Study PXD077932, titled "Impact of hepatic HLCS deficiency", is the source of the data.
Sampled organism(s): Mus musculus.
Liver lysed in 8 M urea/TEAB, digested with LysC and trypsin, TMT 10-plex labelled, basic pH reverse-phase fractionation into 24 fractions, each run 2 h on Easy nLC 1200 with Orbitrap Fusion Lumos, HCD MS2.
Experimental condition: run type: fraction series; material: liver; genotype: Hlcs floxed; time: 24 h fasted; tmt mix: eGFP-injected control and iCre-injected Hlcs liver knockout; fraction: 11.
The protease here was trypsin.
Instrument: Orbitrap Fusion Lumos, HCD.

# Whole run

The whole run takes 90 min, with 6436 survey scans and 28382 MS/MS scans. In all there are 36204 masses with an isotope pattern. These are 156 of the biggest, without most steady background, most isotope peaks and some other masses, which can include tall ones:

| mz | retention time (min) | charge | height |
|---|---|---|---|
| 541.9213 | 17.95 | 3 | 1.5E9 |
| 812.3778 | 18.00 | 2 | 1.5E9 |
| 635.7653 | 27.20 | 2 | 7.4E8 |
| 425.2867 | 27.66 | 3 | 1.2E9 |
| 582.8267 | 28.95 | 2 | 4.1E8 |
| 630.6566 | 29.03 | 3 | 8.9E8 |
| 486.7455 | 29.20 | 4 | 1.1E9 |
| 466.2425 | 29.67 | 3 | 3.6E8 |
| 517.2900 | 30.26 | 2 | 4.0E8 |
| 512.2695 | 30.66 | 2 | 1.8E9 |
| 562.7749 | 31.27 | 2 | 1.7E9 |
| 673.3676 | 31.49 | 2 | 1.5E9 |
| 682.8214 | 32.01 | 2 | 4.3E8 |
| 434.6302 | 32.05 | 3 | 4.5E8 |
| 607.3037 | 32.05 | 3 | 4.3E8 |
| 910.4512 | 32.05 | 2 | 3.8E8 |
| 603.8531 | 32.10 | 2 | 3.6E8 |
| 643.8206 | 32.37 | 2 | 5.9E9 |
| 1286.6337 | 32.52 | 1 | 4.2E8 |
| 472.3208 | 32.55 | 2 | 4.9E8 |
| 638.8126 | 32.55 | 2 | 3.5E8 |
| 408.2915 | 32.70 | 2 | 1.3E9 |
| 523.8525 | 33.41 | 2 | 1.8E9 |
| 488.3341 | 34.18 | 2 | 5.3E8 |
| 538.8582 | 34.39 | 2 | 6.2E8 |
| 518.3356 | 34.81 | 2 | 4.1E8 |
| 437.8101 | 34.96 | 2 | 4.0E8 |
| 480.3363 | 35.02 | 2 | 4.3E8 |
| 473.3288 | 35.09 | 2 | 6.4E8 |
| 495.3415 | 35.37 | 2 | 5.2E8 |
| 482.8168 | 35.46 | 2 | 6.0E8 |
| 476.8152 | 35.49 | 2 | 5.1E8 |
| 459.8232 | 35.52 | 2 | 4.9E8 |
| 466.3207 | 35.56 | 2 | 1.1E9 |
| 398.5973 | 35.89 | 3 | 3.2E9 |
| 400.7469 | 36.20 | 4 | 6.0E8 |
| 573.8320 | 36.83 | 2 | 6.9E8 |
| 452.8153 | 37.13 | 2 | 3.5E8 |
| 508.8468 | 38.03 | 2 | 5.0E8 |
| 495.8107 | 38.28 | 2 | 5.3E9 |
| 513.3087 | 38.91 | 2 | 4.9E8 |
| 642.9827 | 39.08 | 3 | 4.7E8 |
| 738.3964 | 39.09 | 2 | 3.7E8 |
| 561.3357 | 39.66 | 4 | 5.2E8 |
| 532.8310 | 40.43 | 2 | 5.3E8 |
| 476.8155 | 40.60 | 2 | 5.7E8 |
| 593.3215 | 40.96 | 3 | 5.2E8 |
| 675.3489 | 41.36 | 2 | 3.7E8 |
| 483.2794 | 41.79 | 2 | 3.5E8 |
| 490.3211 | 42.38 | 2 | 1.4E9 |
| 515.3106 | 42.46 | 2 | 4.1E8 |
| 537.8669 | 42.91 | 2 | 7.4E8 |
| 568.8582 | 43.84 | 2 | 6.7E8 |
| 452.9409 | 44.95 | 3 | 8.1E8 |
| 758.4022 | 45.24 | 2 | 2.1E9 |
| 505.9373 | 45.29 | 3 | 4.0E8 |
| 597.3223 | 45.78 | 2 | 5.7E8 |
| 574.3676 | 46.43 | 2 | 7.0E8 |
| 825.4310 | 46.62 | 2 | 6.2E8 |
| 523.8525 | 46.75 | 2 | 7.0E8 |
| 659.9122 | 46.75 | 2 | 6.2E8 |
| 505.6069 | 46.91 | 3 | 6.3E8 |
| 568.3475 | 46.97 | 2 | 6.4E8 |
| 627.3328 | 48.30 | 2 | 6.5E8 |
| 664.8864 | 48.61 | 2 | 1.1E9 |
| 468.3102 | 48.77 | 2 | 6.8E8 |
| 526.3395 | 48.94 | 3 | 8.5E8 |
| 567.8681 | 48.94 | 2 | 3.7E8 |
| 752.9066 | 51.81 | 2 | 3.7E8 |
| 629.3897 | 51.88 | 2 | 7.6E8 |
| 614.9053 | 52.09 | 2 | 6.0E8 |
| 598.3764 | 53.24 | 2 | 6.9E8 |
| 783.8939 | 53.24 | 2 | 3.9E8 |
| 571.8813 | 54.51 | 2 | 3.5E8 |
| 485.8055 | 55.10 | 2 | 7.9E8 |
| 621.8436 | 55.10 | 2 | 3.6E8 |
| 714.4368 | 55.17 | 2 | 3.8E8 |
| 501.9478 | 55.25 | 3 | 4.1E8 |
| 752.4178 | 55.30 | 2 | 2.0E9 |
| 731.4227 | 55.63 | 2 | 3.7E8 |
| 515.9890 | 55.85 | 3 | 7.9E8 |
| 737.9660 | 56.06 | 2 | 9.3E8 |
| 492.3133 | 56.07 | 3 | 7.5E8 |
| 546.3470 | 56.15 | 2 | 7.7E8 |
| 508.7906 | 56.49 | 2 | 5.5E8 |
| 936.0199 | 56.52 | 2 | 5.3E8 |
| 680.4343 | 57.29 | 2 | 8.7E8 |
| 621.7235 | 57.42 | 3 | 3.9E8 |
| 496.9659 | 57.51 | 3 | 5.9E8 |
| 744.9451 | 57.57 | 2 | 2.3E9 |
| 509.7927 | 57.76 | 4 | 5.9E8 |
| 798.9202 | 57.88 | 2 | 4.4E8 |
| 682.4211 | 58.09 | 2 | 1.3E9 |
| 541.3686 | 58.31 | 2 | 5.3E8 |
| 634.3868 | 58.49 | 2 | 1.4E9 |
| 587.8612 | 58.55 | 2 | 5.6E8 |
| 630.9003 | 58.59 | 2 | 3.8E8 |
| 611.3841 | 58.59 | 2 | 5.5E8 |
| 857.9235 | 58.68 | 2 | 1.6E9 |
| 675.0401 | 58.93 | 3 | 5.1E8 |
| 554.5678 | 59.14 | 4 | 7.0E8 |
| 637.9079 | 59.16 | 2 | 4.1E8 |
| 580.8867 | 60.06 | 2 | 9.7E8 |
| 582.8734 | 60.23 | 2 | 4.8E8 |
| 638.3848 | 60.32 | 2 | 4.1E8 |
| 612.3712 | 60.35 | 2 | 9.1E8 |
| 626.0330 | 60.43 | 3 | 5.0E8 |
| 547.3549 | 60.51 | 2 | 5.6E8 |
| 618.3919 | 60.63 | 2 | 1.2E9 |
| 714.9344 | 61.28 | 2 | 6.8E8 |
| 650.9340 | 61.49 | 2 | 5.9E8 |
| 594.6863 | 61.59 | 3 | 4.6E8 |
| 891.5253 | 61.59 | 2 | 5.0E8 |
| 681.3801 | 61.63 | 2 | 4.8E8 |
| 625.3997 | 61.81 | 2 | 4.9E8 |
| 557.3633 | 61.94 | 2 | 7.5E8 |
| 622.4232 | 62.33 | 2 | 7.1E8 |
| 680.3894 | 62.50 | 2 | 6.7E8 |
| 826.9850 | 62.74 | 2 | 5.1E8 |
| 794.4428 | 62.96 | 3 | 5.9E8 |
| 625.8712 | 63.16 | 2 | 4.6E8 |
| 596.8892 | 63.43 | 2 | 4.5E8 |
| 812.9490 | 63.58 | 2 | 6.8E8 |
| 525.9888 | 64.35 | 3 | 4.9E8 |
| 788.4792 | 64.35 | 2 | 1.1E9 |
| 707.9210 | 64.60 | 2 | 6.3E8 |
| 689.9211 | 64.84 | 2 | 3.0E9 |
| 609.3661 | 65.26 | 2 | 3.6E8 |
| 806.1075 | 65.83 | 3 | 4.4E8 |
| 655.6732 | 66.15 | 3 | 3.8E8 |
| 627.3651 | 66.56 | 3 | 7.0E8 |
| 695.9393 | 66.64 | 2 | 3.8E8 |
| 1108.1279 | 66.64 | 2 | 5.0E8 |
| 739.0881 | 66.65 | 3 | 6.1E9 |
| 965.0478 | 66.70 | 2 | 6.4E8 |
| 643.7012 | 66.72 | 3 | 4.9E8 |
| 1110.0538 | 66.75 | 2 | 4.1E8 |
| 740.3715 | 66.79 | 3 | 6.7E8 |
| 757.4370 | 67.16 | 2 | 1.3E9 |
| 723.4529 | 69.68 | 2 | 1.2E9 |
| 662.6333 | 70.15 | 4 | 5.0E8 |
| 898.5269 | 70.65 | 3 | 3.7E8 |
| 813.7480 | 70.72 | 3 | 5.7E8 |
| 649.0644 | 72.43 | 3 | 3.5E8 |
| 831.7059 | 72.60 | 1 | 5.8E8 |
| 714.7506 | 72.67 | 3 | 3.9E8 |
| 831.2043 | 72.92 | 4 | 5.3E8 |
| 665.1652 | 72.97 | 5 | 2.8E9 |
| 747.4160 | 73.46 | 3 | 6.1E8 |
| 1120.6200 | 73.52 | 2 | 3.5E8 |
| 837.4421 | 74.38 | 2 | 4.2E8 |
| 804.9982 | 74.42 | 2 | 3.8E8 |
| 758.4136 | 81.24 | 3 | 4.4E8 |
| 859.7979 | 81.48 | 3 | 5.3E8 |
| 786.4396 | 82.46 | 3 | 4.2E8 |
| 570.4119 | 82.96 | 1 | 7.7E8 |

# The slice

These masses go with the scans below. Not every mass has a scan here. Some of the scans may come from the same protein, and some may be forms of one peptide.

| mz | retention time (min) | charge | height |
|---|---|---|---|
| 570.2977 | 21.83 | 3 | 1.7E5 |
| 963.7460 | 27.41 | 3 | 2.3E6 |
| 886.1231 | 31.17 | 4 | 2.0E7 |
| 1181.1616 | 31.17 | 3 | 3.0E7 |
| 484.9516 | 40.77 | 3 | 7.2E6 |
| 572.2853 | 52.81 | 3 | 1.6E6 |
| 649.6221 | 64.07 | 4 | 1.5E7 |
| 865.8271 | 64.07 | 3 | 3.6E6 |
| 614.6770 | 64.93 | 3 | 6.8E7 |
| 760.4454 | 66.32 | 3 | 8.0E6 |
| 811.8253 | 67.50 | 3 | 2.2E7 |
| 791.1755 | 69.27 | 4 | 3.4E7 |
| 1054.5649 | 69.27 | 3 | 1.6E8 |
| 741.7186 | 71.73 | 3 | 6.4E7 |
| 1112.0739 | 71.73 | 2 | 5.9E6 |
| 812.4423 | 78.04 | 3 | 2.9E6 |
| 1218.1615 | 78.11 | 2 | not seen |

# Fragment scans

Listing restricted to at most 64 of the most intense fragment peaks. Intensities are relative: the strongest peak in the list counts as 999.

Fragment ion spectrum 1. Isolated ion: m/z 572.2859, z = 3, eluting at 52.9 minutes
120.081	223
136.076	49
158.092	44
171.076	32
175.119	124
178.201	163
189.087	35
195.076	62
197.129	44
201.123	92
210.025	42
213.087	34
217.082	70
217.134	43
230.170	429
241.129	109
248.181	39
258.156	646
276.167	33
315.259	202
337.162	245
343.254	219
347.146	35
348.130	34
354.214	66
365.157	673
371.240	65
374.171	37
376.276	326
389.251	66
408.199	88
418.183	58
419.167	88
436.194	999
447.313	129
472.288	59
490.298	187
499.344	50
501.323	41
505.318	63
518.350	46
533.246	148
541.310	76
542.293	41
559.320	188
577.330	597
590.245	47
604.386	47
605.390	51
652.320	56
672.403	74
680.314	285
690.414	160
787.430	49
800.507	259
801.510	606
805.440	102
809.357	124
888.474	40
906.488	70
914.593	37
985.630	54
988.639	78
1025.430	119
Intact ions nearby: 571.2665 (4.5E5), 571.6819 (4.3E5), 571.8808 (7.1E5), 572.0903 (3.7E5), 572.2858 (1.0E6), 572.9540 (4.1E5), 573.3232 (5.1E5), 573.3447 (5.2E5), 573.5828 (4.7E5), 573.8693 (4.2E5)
Peak annotations: 120.081 imm F, 158.092 y1-NH3, 171.076 int ST-H2O, 175.119 y1, 189.087 int ST, 201.123 int IS, 217.082 int TD, 258.156 y2-H2O, 276.167 y2, 337.162 a3, 347.146 b3-H2O, 348.130 b3-NH3, 365.157 b3, 371.240 y3-H2O, 374.171 int PFE, 389.251 y3, 408.199 a4, 418.183 b4-H2O, 419.167 b4-NH3, 436.194 b4, 472.288 y4-H2O, 490.298 y4, 533.246 b5, 559.320 y5-H2O, 577.330 y5, 590.245 int PFETD, 652.320 a6, 672.403 y6-H2O, 680.314 b6, 690.414 y6, 787.430 y7-H2O, 805.440 y7, 809.357 b7, 888.474 y8-H2O, 906.488 y8, 1025.430 b9
Peptide: (ac)-ANHAPFETDISTLTR (confident, 99%)

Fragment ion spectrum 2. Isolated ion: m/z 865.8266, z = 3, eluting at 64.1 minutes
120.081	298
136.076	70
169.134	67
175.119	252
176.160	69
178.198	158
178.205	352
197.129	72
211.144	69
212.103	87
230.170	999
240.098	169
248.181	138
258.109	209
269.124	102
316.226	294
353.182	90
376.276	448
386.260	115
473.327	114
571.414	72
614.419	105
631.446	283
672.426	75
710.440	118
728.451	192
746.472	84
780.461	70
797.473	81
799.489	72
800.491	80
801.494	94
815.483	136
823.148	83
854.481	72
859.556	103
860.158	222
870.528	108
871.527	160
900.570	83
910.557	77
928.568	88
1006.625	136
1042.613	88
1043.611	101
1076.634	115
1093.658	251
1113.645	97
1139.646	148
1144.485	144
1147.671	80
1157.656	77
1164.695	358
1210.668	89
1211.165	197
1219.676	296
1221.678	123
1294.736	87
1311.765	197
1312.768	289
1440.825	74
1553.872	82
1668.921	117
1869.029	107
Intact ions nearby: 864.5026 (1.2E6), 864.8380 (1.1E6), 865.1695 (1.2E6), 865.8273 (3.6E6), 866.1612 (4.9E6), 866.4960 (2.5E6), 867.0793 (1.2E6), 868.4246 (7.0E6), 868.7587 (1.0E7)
Peak annotations: 120.081 imm F, 175.119 y1, 230.170 tag ion, 240.098 b2-H2O, 258.109 b2, 316.226 y3²⁺, 353.182 b3-H2O, 614.419 y3-NH3, 631.446 y3, 672.426 int K(tmt)SLN, 710.440 b4-H2O, 728.451 b4, 746.472 y4, 797.473 b5-H2O, 815.483 b5, 859.556 y5, 860.158 prec-NH3³⁺, 900.570 a6, 910.557 b6-H2O, 928.568 b6, 1006.625 y6, 1042.613 b7, 1043.611 b7 iso1, 1076.634 y7-NH3, 1093.658 y7, 1147.671 y8-NH3, 1164.695 y8, 1294.736 y9-NH3, 1311.765 y9, 1312.768 y9 iso1, 1553.872 y11
Peptide: EQIK(tmt)SLNNQFASFIDK(tmt)VR (confident, 99%)

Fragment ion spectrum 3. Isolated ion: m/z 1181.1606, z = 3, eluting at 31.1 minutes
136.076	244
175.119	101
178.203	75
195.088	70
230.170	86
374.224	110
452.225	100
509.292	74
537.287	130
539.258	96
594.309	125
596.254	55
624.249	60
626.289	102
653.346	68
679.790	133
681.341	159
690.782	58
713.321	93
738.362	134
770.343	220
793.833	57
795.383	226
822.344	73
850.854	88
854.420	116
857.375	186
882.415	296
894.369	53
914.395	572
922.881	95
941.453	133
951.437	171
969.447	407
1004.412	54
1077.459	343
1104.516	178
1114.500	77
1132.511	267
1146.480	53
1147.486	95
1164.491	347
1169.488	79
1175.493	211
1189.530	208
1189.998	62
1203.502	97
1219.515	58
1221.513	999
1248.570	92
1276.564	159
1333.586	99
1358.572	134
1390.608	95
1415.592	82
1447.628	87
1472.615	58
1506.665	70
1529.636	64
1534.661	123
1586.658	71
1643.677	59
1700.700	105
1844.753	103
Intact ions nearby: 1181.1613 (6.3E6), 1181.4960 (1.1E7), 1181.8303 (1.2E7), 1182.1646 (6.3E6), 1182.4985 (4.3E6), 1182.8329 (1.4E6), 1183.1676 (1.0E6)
Peak annotations: 136.076 imm Y, 175.119 y1, 195.088 int GH, 230.170 tag ion, 374.224 b2, 452.225 y4, 509.292 a3, 537.287 b3, 539.258 y5, 594.309 b4, 626.289 y6, 653.346 a5, 679.790 y14²⁺, 681.341 b5, 713.321 y7, 738.362 b6, 770.343 y8, 793.833 y18²⁺, 795.383 b7, 822.344 y19²⁺, 850.854 y20²⁺, 854.420 a8, 857.375 y9, 882.415 b8, 894.369 y21²⁺, 914.395 y10, 922.881 y22²⁺, 941.453 a9, 951.437 b9-H2O, 969.447 b9, 1004.412 y23²⁺, 1077.459 y11, 1104.516 a10, 1114.500 b10-H2O, 1132.511 b10, 1146.480 y12-H2O, 1164.491 y12, 1175.493 prec-NH3³⁺, 1189.530 b11, 1203.502 y13-H2O, 1221.513 y13, 1248.570 a12, 1276.564 b12, 1333.586 b13, 1358.572 y14, 1390.608 b14, 1415.592 y15, 1447.628 b15, 1472.615 y16, 1506.665 a16, 1529.636 y17, 1534.661 b16, 1586.658 y18, 1643.677 y19, 1700.700 y20, 1844.753 y22
Peptide: (tmt)-GSYGSGGSSYGSGGGSYGSGGGGGGHGSYGSGSSSGGYR (confident, 99%)

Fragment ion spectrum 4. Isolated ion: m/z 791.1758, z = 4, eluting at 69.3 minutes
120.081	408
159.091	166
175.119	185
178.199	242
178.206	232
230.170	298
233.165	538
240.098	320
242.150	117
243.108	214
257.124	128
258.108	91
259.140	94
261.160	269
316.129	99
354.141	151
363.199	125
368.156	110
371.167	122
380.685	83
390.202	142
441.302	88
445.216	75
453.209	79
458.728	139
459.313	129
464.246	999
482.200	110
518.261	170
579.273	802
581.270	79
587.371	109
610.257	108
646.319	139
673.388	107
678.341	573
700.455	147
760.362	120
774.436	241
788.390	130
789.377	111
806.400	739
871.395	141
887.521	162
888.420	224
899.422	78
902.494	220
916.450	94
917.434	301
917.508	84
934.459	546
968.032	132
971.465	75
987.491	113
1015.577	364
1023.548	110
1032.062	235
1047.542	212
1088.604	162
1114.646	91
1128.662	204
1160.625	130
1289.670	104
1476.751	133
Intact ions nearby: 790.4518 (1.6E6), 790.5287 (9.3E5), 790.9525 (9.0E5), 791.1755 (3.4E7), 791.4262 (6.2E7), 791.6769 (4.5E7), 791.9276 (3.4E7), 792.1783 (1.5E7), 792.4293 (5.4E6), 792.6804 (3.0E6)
Peak annotations: 120.081 imm F, 159.091 imm W, 175.119 y1, 230.170 tag ion, 233.165 a2, 240.098 int EQ-H2O, 242.150 int LQ, 243.108 int QN, 257.124 int QQ, 258.108 int EQ, 259.140 y2-NH3, 261.160 b2, 316.129 int WE, 363.199 y3, 371.167 int QQN, 390.202 b3, 441.302 int TK(tmt)-H2O, 458.728 y8-H2O²⁺, 459.313 int TK(tmt), 464.246 y4, 518.261 b4, 579.273 y5, 587.371 int QTK(tmt), 646.319 b5, 673.388 int K(tmt)WE, 678.341 y6, 700.455 int LQTK(tmt), 760.362 b6, 774.436 int TK(tmt)WE, 788.390 y7-H2O, 789.377 y7-NH3, 806.400 y7, 871.395 b7-NH3, 888.420 b7, 916.450 y8-H2O, 917.434 y8-NH3, 934.459 y8, 987.491 b8, 1047.542 y9, 1160.625 y10, 1289.670 y11
Peptide: FLEQQNQVLQTK(tmt)WELLQQVDTSTR (confident, 99%)

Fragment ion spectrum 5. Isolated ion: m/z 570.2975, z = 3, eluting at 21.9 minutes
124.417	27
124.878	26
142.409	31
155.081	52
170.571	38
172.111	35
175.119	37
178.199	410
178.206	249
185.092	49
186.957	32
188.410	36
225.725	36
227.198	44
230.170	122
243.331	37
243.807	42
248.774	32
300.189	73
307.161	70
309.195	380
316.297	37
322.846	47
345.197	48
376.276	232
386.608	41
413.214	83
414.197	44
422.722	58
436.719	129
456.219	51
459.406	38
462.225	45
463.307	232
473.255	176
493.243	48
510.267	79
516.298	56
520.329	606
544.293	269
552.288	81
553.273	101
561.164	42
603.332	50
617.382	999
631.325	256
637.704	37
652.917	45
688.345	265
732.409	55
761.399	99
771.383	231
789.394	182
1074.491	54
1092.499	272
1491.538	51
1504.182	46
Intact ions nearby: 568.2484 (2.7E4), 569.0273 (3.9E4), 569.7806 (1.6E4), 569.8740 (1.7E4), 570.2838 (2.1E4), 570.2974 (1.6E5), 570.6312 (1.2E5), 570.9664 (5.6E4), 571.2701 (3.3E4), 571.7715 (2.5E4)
Peak annotations: 155.081 int PG, 230.170 tag ion, 300.189 y4-H2O²⁺, 309.195 y4²⁺, 345.197 b1, 376.276 y1, 463.307 y2, 473.255 b2, 516.298 a3, 520.329 y3, 544.293 b3, 603.332 a4, 617.382 y4, 631.325 b4, 688.345 b5, 732.409 y5, 761.399 a6, 771.383 b6-H2O, 789.394 b6, 1074.491 b9-H2O, 1092.499 b9
Peptide: (tmt)-DQASGTTSDPGSK(tmt) (confident, 99%)

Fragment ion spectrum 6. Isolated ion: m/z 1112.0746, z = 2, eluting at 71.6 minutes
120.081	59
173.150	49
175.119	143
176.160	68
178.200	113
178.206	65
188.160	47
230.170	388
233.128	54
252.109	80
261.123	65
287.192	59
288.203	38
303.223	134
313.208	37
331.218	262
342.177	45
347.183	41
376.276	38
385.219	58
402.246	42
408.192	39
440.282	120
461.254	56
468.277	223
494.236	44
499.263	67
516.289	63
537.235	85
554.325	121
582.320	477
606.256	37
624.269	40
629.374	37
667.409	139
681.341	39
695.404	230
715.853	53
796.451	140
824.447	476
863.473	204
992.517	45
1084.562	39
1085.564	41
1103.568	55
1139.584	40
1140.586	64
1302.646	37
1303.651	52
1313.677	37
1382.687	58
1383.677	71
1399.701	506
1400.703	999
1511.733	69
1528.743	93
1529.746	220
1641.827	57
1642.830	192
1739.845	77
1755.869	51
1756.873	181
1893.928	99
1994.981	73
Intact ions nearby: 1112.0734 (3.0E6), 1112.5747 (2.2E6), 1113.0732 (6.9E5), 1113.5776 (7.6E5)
Peak annotations: 120.081 imm F, 175.119 y1, 230.170 tag ion, 233.128 int PY-CO, 252.109 int HN, 261.123 int PY, 288.203 y2, 303.223 a1, 331.218 b1, 342.177 int INN, 385.219 y3-NH3, 402.246 y3, 408.192 int PYF, 440.282 a2, 468.277 b2, 494.236 int HNLE, 499.263 y4-NH3, 516.289 y4, 537.235 int EPYF, 554.325 a3, 582.320 b3, 624.269 int PYFES, 629.374 y5, 667.409 a4, 695.404 b4, 796.451 a5, 824.447 b5, 863.473 y7, 992.517 y8, 1084.562 b7, 1085.564 b7 iso1, 1103.568 prec-NH3²⁺, 1139.584 y9, 1302.646 y10, 1303.651 y10 iso1, 1382.687 y11-NH3, 1399.701 y11, 1528.743 y12, 1641.827 y13, 1755.869 y14
Peptide: (tmt)-THNLEPYFESFINNLR (confident, 99%)

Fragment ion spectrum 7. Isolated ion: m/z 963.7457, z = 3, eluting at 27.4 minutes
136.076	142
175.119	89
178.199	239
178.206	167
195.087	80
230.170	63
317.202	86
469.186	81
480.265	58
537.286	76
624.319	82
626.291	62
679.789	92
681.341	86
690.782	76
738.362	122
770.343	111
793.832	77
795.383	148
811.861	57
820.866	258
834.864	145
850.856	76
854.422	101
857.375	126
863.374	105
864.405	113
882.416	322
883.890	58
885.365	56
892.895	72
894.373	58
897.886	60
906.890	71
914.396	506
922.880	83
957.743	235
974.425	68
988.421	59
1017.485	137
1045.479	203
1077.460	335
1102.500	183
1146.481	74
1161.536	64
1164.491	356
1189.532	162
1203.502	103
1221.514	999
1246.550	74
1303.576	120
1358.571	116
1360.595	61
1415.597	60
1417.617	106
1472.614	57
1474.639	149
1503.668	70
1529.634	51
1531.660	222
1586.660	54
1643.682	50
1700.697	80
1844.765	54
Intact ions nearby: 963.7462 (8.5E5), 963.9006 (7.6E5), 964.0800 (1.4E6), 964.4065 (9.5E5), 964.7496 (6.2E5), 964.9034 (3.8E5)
Against scan 3, the neutral mass is about 652.24 Da lighter. Recurring here: that scan's y18, y18²⁺, y19, y20, y20²⁺, y21²⁺, y22 and y22²⁺. Shifted by that mass: that scan's b9 to 317.202 (b1 here), b10 to 480.265 (b2 here), b11 to 537.286 (b3 here), b12 to 624.319 (b4 here), b13 to 681.341 (b5 here).
Peak annotations: 136.076 imm Y, 175.119 y1, 195.087 int GH, 230.170 tag ion, 317.202 b1, 480.265 b2, 537.286 b3, 624.319 b4, 626.291 y6, 679.789 y14²⁺, 681.341 b5, 738.362 b6, 770.343 y8, 793.832 y18²⁺, 795.383 b7, 834.864 b18²⁺, 850.856 y20²⁺, 854.422 a8, 857.375 y9, 863.374 b19²⁺, 864.405 b8-H2O, 882.416 b8, 885.365 y21-H2O²⁺, 894.373 y21²⁺, 897.886 b20-H2O²⁺, 906.890 b20²⁺, 914.396 y10, 922.880 y22²⁺, 957.743 prec-H2O³⁺, 988.421 b21²⁺, 1017.485 a9, 1045.479 b9, 1077.460 y11, 1102.500 b10, 1146.481 y12-H2O, 1161.536 a11, 1164.491 y12, 1189.532 b11, 1203.502 y13-H2O, 1221.514 y13, 1246.550 b12, 1303.576 b13, 1358.571 y14, 1360.595 b14, 1415.597 y15, 1417.617 b15, 1472.614 y16, 1474.639 b16, 1503.668 a17, 1529.634 y17, 1531.660 b17, 1586.660 y18, 1643.682 y19, 1700.697 y20, 1844.765 y22
Peptide: (tmt)-SYGSGGGSYGSGGGGGGHGSYGSGSSSGGYR (confident, 99%)

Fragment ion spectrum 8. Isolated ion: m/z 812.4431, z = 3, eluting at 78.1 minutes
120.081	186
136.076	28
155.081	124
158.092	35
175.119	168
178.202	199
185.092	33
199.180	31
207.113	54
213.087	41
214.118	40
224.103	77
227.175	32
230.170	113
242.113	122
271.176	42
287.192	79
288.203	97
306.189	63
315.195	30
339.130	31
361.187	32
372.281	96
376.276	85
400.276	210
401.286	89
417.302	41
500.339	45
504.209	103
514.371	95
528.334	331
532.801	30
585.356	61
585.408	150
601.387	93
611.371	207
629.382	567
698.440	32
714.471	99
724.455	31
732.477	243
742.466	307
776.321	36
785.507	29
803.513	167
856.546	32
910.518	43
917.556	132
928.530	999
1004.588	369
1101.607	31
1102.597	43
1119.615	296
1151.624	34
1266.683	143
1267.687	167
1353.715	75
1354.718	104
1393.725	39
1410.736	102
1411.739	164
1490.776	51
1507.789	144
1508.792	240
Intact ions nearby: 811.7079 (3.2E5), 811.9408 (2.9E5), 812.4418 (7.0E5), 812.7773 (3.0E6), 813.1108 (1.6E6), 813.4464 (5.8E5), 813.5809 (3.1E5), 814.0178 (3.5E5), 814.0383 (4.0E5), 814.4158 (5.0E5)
Peak annotations: 120.081 imm F, 155.081 int PG, 158.092 y1-NH3, 175.119 y1, 185.092 int DP-CO, 199.180 int LL-CO, 213.087 int DP, 224.103 int PGS-H2O, 227.175 int LL, 230.170 tag ion, 242.113 int PGS, 271.176 y2-NH3, 287.192 b1, 288.203 y2, 372.281 a2, 400.276 b2, 401.286 y3, 500.339 a3, 504.209 int PGSFD, 514.371 y4, 528.334 b3, 585.408 y5, 601.387 a4, 611.371 b4-H2O, 629.382 b4, 714.471 a5, 724.455 b5-H2O, 732.477 y6, 742.466 b5, 803.513 y7, 910.518 b7-H2O, 917.556 y8, 928.530 b7, 1004.588 y9, 1101.607 y10-H2O, 1102.597 y10-NH3, 1119.615 y10, 1151.624 b10-H2O, 1266.683 y11, 1267.687 y11 iso1, 1353.715 y12, 1354.718 y12 iso1, 1410.736 y13, 1411.739 y13 iso1, 1490.776 y14-NH3, 1507.789 y14, 1508.792 y14 iso1
Peptide: (tmt)-GIQTLADPGSFDSNAFALLLR (confident, 99%)

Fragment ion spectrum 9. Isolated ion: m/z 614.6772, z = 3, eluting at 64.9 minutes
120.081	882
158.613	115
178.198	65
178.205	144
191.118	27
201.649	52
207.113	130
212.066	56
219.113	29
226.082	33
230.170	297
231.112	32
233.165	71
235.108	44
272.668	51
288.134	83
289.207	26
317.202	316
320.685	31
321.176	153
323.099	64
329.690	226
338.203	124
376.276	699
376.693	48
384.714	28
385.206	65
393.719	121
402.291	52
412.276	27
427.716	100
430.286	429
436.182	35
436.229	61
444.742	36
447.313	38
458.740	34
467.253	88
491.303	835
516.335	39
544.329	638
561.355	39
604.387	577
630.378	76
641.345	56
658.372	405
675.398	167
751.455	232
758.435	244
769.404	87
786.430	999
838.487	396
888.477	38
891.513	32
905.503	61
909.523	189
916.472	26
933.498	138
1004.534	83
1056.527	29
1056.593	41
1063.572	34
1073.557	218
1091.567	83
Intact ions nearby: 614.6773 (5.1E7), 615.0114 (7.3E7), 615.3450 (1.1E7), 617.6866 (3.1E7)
Peak annotations: 120.081 imm F, 191.118 int FA-CO, 207.113 int SF-CO, 219.113 int FA, 230.170 tag ion, 235.108 int SF, 289.207 a1, 317.202 b1, 376.276 y1, 402.291 a2, 412.276 b2-H2O, 430.286 b2, 491.303 y2, 516.335 a3, 544.329 b3, 604.387 y3, 630.378 a4, 641.345 b4-NH3, 658.372 b4, 751.455 y4, 758.435 a5, 769.404 b5-NH3, 786.430 b5, 838.487 y5, 891.513 y6-H2O, 905.503 a6, 909.523 y6, 916.472 b6-NH3, 933.498 b6, 1004.534 b7, 1056.593 y7, 1063.572 a8, 1073.557 b8-H2O, 1091.567 b8
Peptide: (tmt)-SLNNQFASFIDK(tmt) (confident, 99%)

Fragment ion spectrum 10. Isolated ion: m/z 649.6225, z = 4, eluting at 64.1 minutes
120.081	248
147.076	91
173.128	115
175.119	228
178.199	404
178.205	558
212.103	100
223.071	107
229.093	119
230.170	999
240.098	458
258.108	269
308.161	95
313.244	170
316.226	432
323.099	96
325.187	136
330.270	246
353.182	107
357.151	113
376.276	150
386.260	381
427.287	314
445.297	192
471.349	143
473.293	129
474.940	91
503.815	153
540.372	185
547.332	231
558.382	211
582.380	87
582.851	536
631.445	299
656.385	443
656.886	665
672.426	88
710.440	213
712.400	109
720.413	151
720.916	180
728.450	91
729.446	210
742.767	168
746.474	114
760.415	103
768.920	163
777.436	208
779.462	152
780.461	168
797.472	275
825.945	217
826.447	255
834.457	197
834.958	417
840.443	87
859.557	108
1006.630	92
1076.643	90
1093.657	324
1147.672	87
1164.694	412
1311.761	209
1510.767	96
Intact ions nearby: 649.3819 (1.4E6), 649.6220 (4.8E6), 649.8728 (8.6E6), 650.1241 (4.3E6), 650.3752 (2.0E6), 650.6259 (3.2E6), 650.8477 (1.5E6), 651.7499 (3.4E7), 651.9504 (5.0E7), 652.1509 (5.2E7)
The same neutral mass as scan 2, in a different charge state and at about the same time. Recurring here: that scan's y3, y3²⁺, y4, y5, y6, y7, y8 and y9.
Peak annotations: 120.081 imm F, 175.119 y1, 229.093 int NN, 230.170 tag ion, 240.098 b2-H2O, 258.108 b2, 316.226 y3²⁺, 353.182 b3-H2O, 357.151 int NNQ, 427.287 int K(tmt)S-H2O, 445.297 int K(tmt)S, 471.349 int IK(tmt), 473.293 int DK(tmt), 503.815 y6²⁺, 540.372 int IK(tmt)S-H2O, 547.332 y7²⁺, 558.382 int IK(tmt)S, 582.851 y8²⁺, 631.445 y3, 656.385 y9²⁺, 656.886 y9²⁺ iso1, 672.426 int K(tmt)SLN, 710.440 b4-H2O, 720.413 y10²⁺, 720.916 y10²⁺ iso1, 728.450 b4, 729.446 y4-NH3, 746.474 y4, 768.920 y11-NH3²⁺, 777.436 y11²⁺, 797.472 b5-H2O, 825.945 y12-NH3²⁺, 826.447 y12-NH3²⁺ iso1, 834.457 y12²⁺, 859.557 y5, 1006.630 y6, 1093.657 y7, 1147.672 y8-NH3, 1164.694 y8, 1311.761 y9
Peptide: EQIK(tmt)SLNNQFASFIDK(tmt)VR (confident, 99%)

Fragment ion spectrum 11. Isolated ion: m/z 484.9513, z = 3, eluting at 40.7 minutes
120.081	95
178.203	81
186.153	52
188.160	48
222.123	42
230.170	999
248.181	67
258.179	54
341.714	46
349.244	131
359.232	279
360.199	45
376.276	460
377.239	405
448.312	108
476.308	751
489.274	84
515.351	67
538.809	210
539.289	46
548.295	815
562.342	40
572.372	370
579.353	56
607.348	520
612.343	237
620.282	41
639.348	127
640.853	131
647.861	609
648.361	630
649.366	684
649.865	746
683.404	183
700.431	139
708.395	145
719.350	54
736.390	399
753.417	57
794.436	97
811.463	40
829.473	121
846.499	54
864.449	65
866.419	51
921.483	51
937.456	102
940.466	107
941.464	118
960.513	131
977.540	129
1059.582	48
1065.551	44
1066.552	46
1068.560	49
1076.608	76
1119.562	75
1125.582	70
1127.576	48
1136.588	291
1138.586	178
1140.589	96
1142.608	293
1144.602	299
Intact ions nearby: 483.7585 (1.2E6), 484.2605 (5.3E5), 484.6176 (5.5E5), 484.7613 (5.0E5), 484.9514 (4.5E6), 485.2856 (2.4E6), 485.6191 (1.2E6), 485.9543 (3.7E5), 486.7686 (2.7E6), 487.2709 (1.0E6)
Peak annotations: 120.081 imm F, 230.170 tag ion, 258.179 y2-NH3²⁺, 349.244 a1, 359.232 y4²⁺, 376.276 y1, 377.239 b1, 448.312 a2, 476.308 b2, 489.274 y6²⁺, 515.351 y2-NH3, 538.809 y7²⁺, 539.289 b7²⁺, 572.372 y3-NH3, 579.353 a3, 607.348 b3, 700.431 y4-NH3, 708.395 a4, 736.390 b4, 829.473 y5-NH3, 846.499 y5, 864.449 b5, 960.513 y6-NH3, 977.540 y6, 1076.608 y7
Peptide: (tmt)-FVMEQGRK(tmt) (confident, 99%)

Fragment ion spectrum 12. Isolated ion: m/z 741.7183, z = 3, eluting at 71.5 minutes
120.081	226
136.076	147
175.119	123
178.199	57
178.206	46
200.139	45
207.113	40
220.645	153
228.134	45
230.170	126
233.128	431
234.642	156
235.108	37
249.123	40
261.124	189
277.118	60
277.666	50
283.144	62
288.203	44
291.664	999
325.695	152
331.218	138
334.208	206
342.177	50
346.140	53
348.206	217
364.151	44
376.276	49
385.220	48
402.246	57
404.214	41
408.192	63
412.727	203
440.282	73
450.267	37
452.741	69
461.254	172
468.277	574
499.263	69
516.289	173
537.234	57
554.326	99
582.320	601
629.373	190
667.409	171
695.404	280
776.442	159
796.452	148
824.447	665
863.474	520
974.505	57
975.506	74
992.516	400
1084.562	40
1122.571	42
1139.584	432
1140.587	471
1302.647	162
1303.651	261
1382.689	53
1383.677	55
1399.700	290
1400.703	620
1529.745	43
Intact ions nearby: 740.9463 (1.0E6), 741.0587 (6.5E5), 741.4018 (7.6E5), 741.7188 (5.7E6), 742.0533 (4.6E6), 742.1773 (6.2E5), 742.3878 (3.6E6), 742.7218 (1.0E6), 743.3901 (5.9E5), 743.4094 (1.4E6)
Same neutral mass as scan 6, at another charge and at about the same time. Recurring here: that scan's y3, y4, y5, y7, y8, y9, y10 and y11.
Peak annotations: 120.081 imm F, 136.076 imm Y, 175.119 y1, 200.139 int NL-CO, 207.113 int SF-CO, 228.134 int NL, 230.170 tag ion, 233.128 int PY-CO, 234.642 b2²⁺, 235.108 int SF, 249.123 int FE-CO, 261.124 int PY, 277.118 int FE, 288.203 y2, 291.664 b3²⁺, 331.218 b1, 342.177 int INN, 346.140 int FES-H2O, 348.206 b4²⁺, 364.151 int FES, 385.220 y3-NH3, 402.246 y3, 404.214 b5-NH3²⁺, 408.192 int PYF, 412.727 b5²⁺, 440.282 a2, 450.267 b2-H2O, 452.741 b6-NH3²⁺, 461.254 b6²⁺, 468.277 b2, 499.263 y4-NH3, 516.289 y4, 537.234 int EPYF, 554.326 a3, 582.320 b3, 629.373 y5, 667.409 a4, 695.404 b4, 776.442 y6, 796.452 a5, 824.447 b5, 863.474 y7, 974.505 y8-H2O, 992.516 y8, 1084.562 b7, 1139.584 y9, 1140.587 y9 iso1, 1302.647 y10, 1399.700 y11
Peptide: (tmt)-THNLEPYFESFINNLR (confident, 99%)

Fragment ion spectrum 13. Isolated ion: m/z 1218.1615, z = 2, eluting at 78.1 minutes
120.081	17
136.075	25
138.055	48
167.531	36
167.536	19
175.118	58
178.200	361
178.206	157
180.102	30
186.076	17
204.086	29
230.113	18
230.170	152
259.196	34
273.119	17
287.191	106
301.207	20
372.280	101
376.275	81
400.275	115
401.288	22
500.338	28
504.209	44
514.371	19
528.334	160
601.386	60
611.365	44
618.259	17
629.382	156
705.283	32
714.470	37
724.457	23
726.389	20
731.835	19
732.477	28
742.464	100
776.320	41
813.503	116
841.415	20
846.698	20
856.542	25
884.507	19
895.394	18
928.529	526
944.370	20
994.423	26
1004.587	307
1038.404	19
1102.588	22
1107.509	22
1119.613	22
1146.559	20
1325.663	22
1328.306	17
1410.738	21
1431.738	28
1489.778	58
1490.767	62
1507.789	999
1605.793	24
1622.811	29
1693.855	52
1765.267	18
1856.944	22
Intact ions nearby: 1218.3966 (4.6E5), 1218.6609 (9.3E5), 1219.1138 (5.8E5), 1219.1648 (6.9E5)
Same neutral mass as scan 8, at another charge and at about the same time. The peaks in common include scan 8's y1, y3, y4, y6, y9, y10, y13 and y14.
Peak annotations: 120.081 imm F, 175.118 y1, 230.113 int QT, 230.170 tag ion, 259.196 a1, 273.119 int SNA, 287.191 b1, 372.280 a2, 400.275 b2, 401.288 y3, 500.338 a3, 504.209 int PGSFD, 514.371 y4, 528.334 b3, 601.386 a4, 611.365 b4-H2O, 629.382 b4, 714.470 a5, 724.457 b5-H2O, 732.477 y6, 742.464 b5, 813.503 b6, 928.529 b7, 1004.587 y9, 1102.588 y10-NH3, 1119.613 y10, 1410.738 y13, 1431.738 b12, 1489.778 y14-H2O, 1490.767 y14-NH3, 1507.789 y14, 1605.793 y15-NH3, 1622.811 y15, 1693.855 y16
Peptide: (tmt)-GIQTLADPGSFDSNAFALLLR (confident, 99%)

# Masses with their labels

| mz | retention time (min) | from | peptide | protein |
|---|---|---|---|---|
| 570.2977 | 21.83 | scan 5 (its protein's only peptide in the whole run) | (tmt)-DQASGTTSDPGSK(tmt) | Pitpnm2 (rests on one peptide) |
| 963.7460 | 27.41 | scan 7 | (tmt)-SYGSGGGSYGSGGGGGGHGSYGSGSSSGGYR | KRT1 of Homo sapiens (or a close relative), a contaminant |
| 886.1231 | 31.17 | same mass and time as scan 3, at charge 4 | (tmt)-GSYGSGGSSYGSGGGSYGSGGGGGGHGSYGSGSSSGGYR | KRT1 of Homo sapiens (or a close relative), a contaminant |
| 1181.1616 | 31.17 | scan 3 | (tmt)-GSYGSGGSSYGSGGGSYGSGGGGGGHGSYGSGSSSGGYR | KRT1 of Homo sapiens (or a close relative), a contaminant |
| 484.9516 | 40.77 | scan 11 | (tmt)-FVMEQGRK(tmt) | Fbp1 |
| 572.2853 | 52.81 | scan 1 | (ac)-ANHAPFETDISTLTR | Fbp1 |
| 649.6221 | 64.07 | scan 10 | EQIK(tmt)SLNNQFASFIDK(tmt)VR | KRT1 of Homo sapiens (or a close relative), a contaminant |
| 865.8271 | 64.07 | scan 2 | EQIK(tmt)SLNNQFASFIDK(tmt)VR | KRT1 of Homo sapiens (or a close relative), a contaminant |
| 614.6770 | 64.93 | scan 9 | (tmt)-SLNNQFASFIDK(tmt) | KRT1 of Homo sapiens (or a close relative), a contaminant |
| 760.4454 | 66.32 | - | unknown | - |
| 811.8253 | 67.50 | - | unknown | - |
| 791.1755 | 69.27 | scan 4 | FLEQQNQVLQTK(tmt)WELLQQVDTSTR | KRT1 of Homo sapiens (or a close relative), a contaminant |
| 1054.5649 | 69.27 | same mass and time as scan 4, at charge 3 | FLEQQNQVLQTK(tmt)WELLQQVDTSTR | KRT1 of Homo sapiens (or a close relative), a contaminant |
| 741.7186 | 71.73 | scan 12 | (tmt)-THNLEPYFESFINNLR | KRT1 of Homo sapiens (or a close relative), a contaminant |
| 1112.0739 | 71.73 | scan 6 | (tmt)-THNLEPYFESFINNLR | KRT1 of Homo sapiens (or a close relative), a contaminant |
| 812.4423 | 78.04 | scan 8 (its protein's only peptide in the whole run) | (tmt)-GIQTLADPGSFDSNAFALLLR | Commd3 (rests on one peptide) |
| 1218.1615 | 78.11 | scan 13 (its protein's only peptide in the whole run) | (tmt)-GIQTLADPGSFDSNAFALLLR | Commd3 (rests on one peptide) |

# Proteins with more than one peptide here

- Scans 1 and 11: 2 peptides of Fructose-1,6-bisphosphatase 1 (Fbp1, Q9QXD6). These scans cover residues 2-24 of its 338 residues.
- Scans 2, 3, 4, 6, 7, 9, 10 and 12: 6 peptides of Keratin, type II cytoskeletal 1 (KRT1, P04264, Homo sapiens), a common contaminant. These scans cover residues 182-239 and 550-588 of its 644 residues.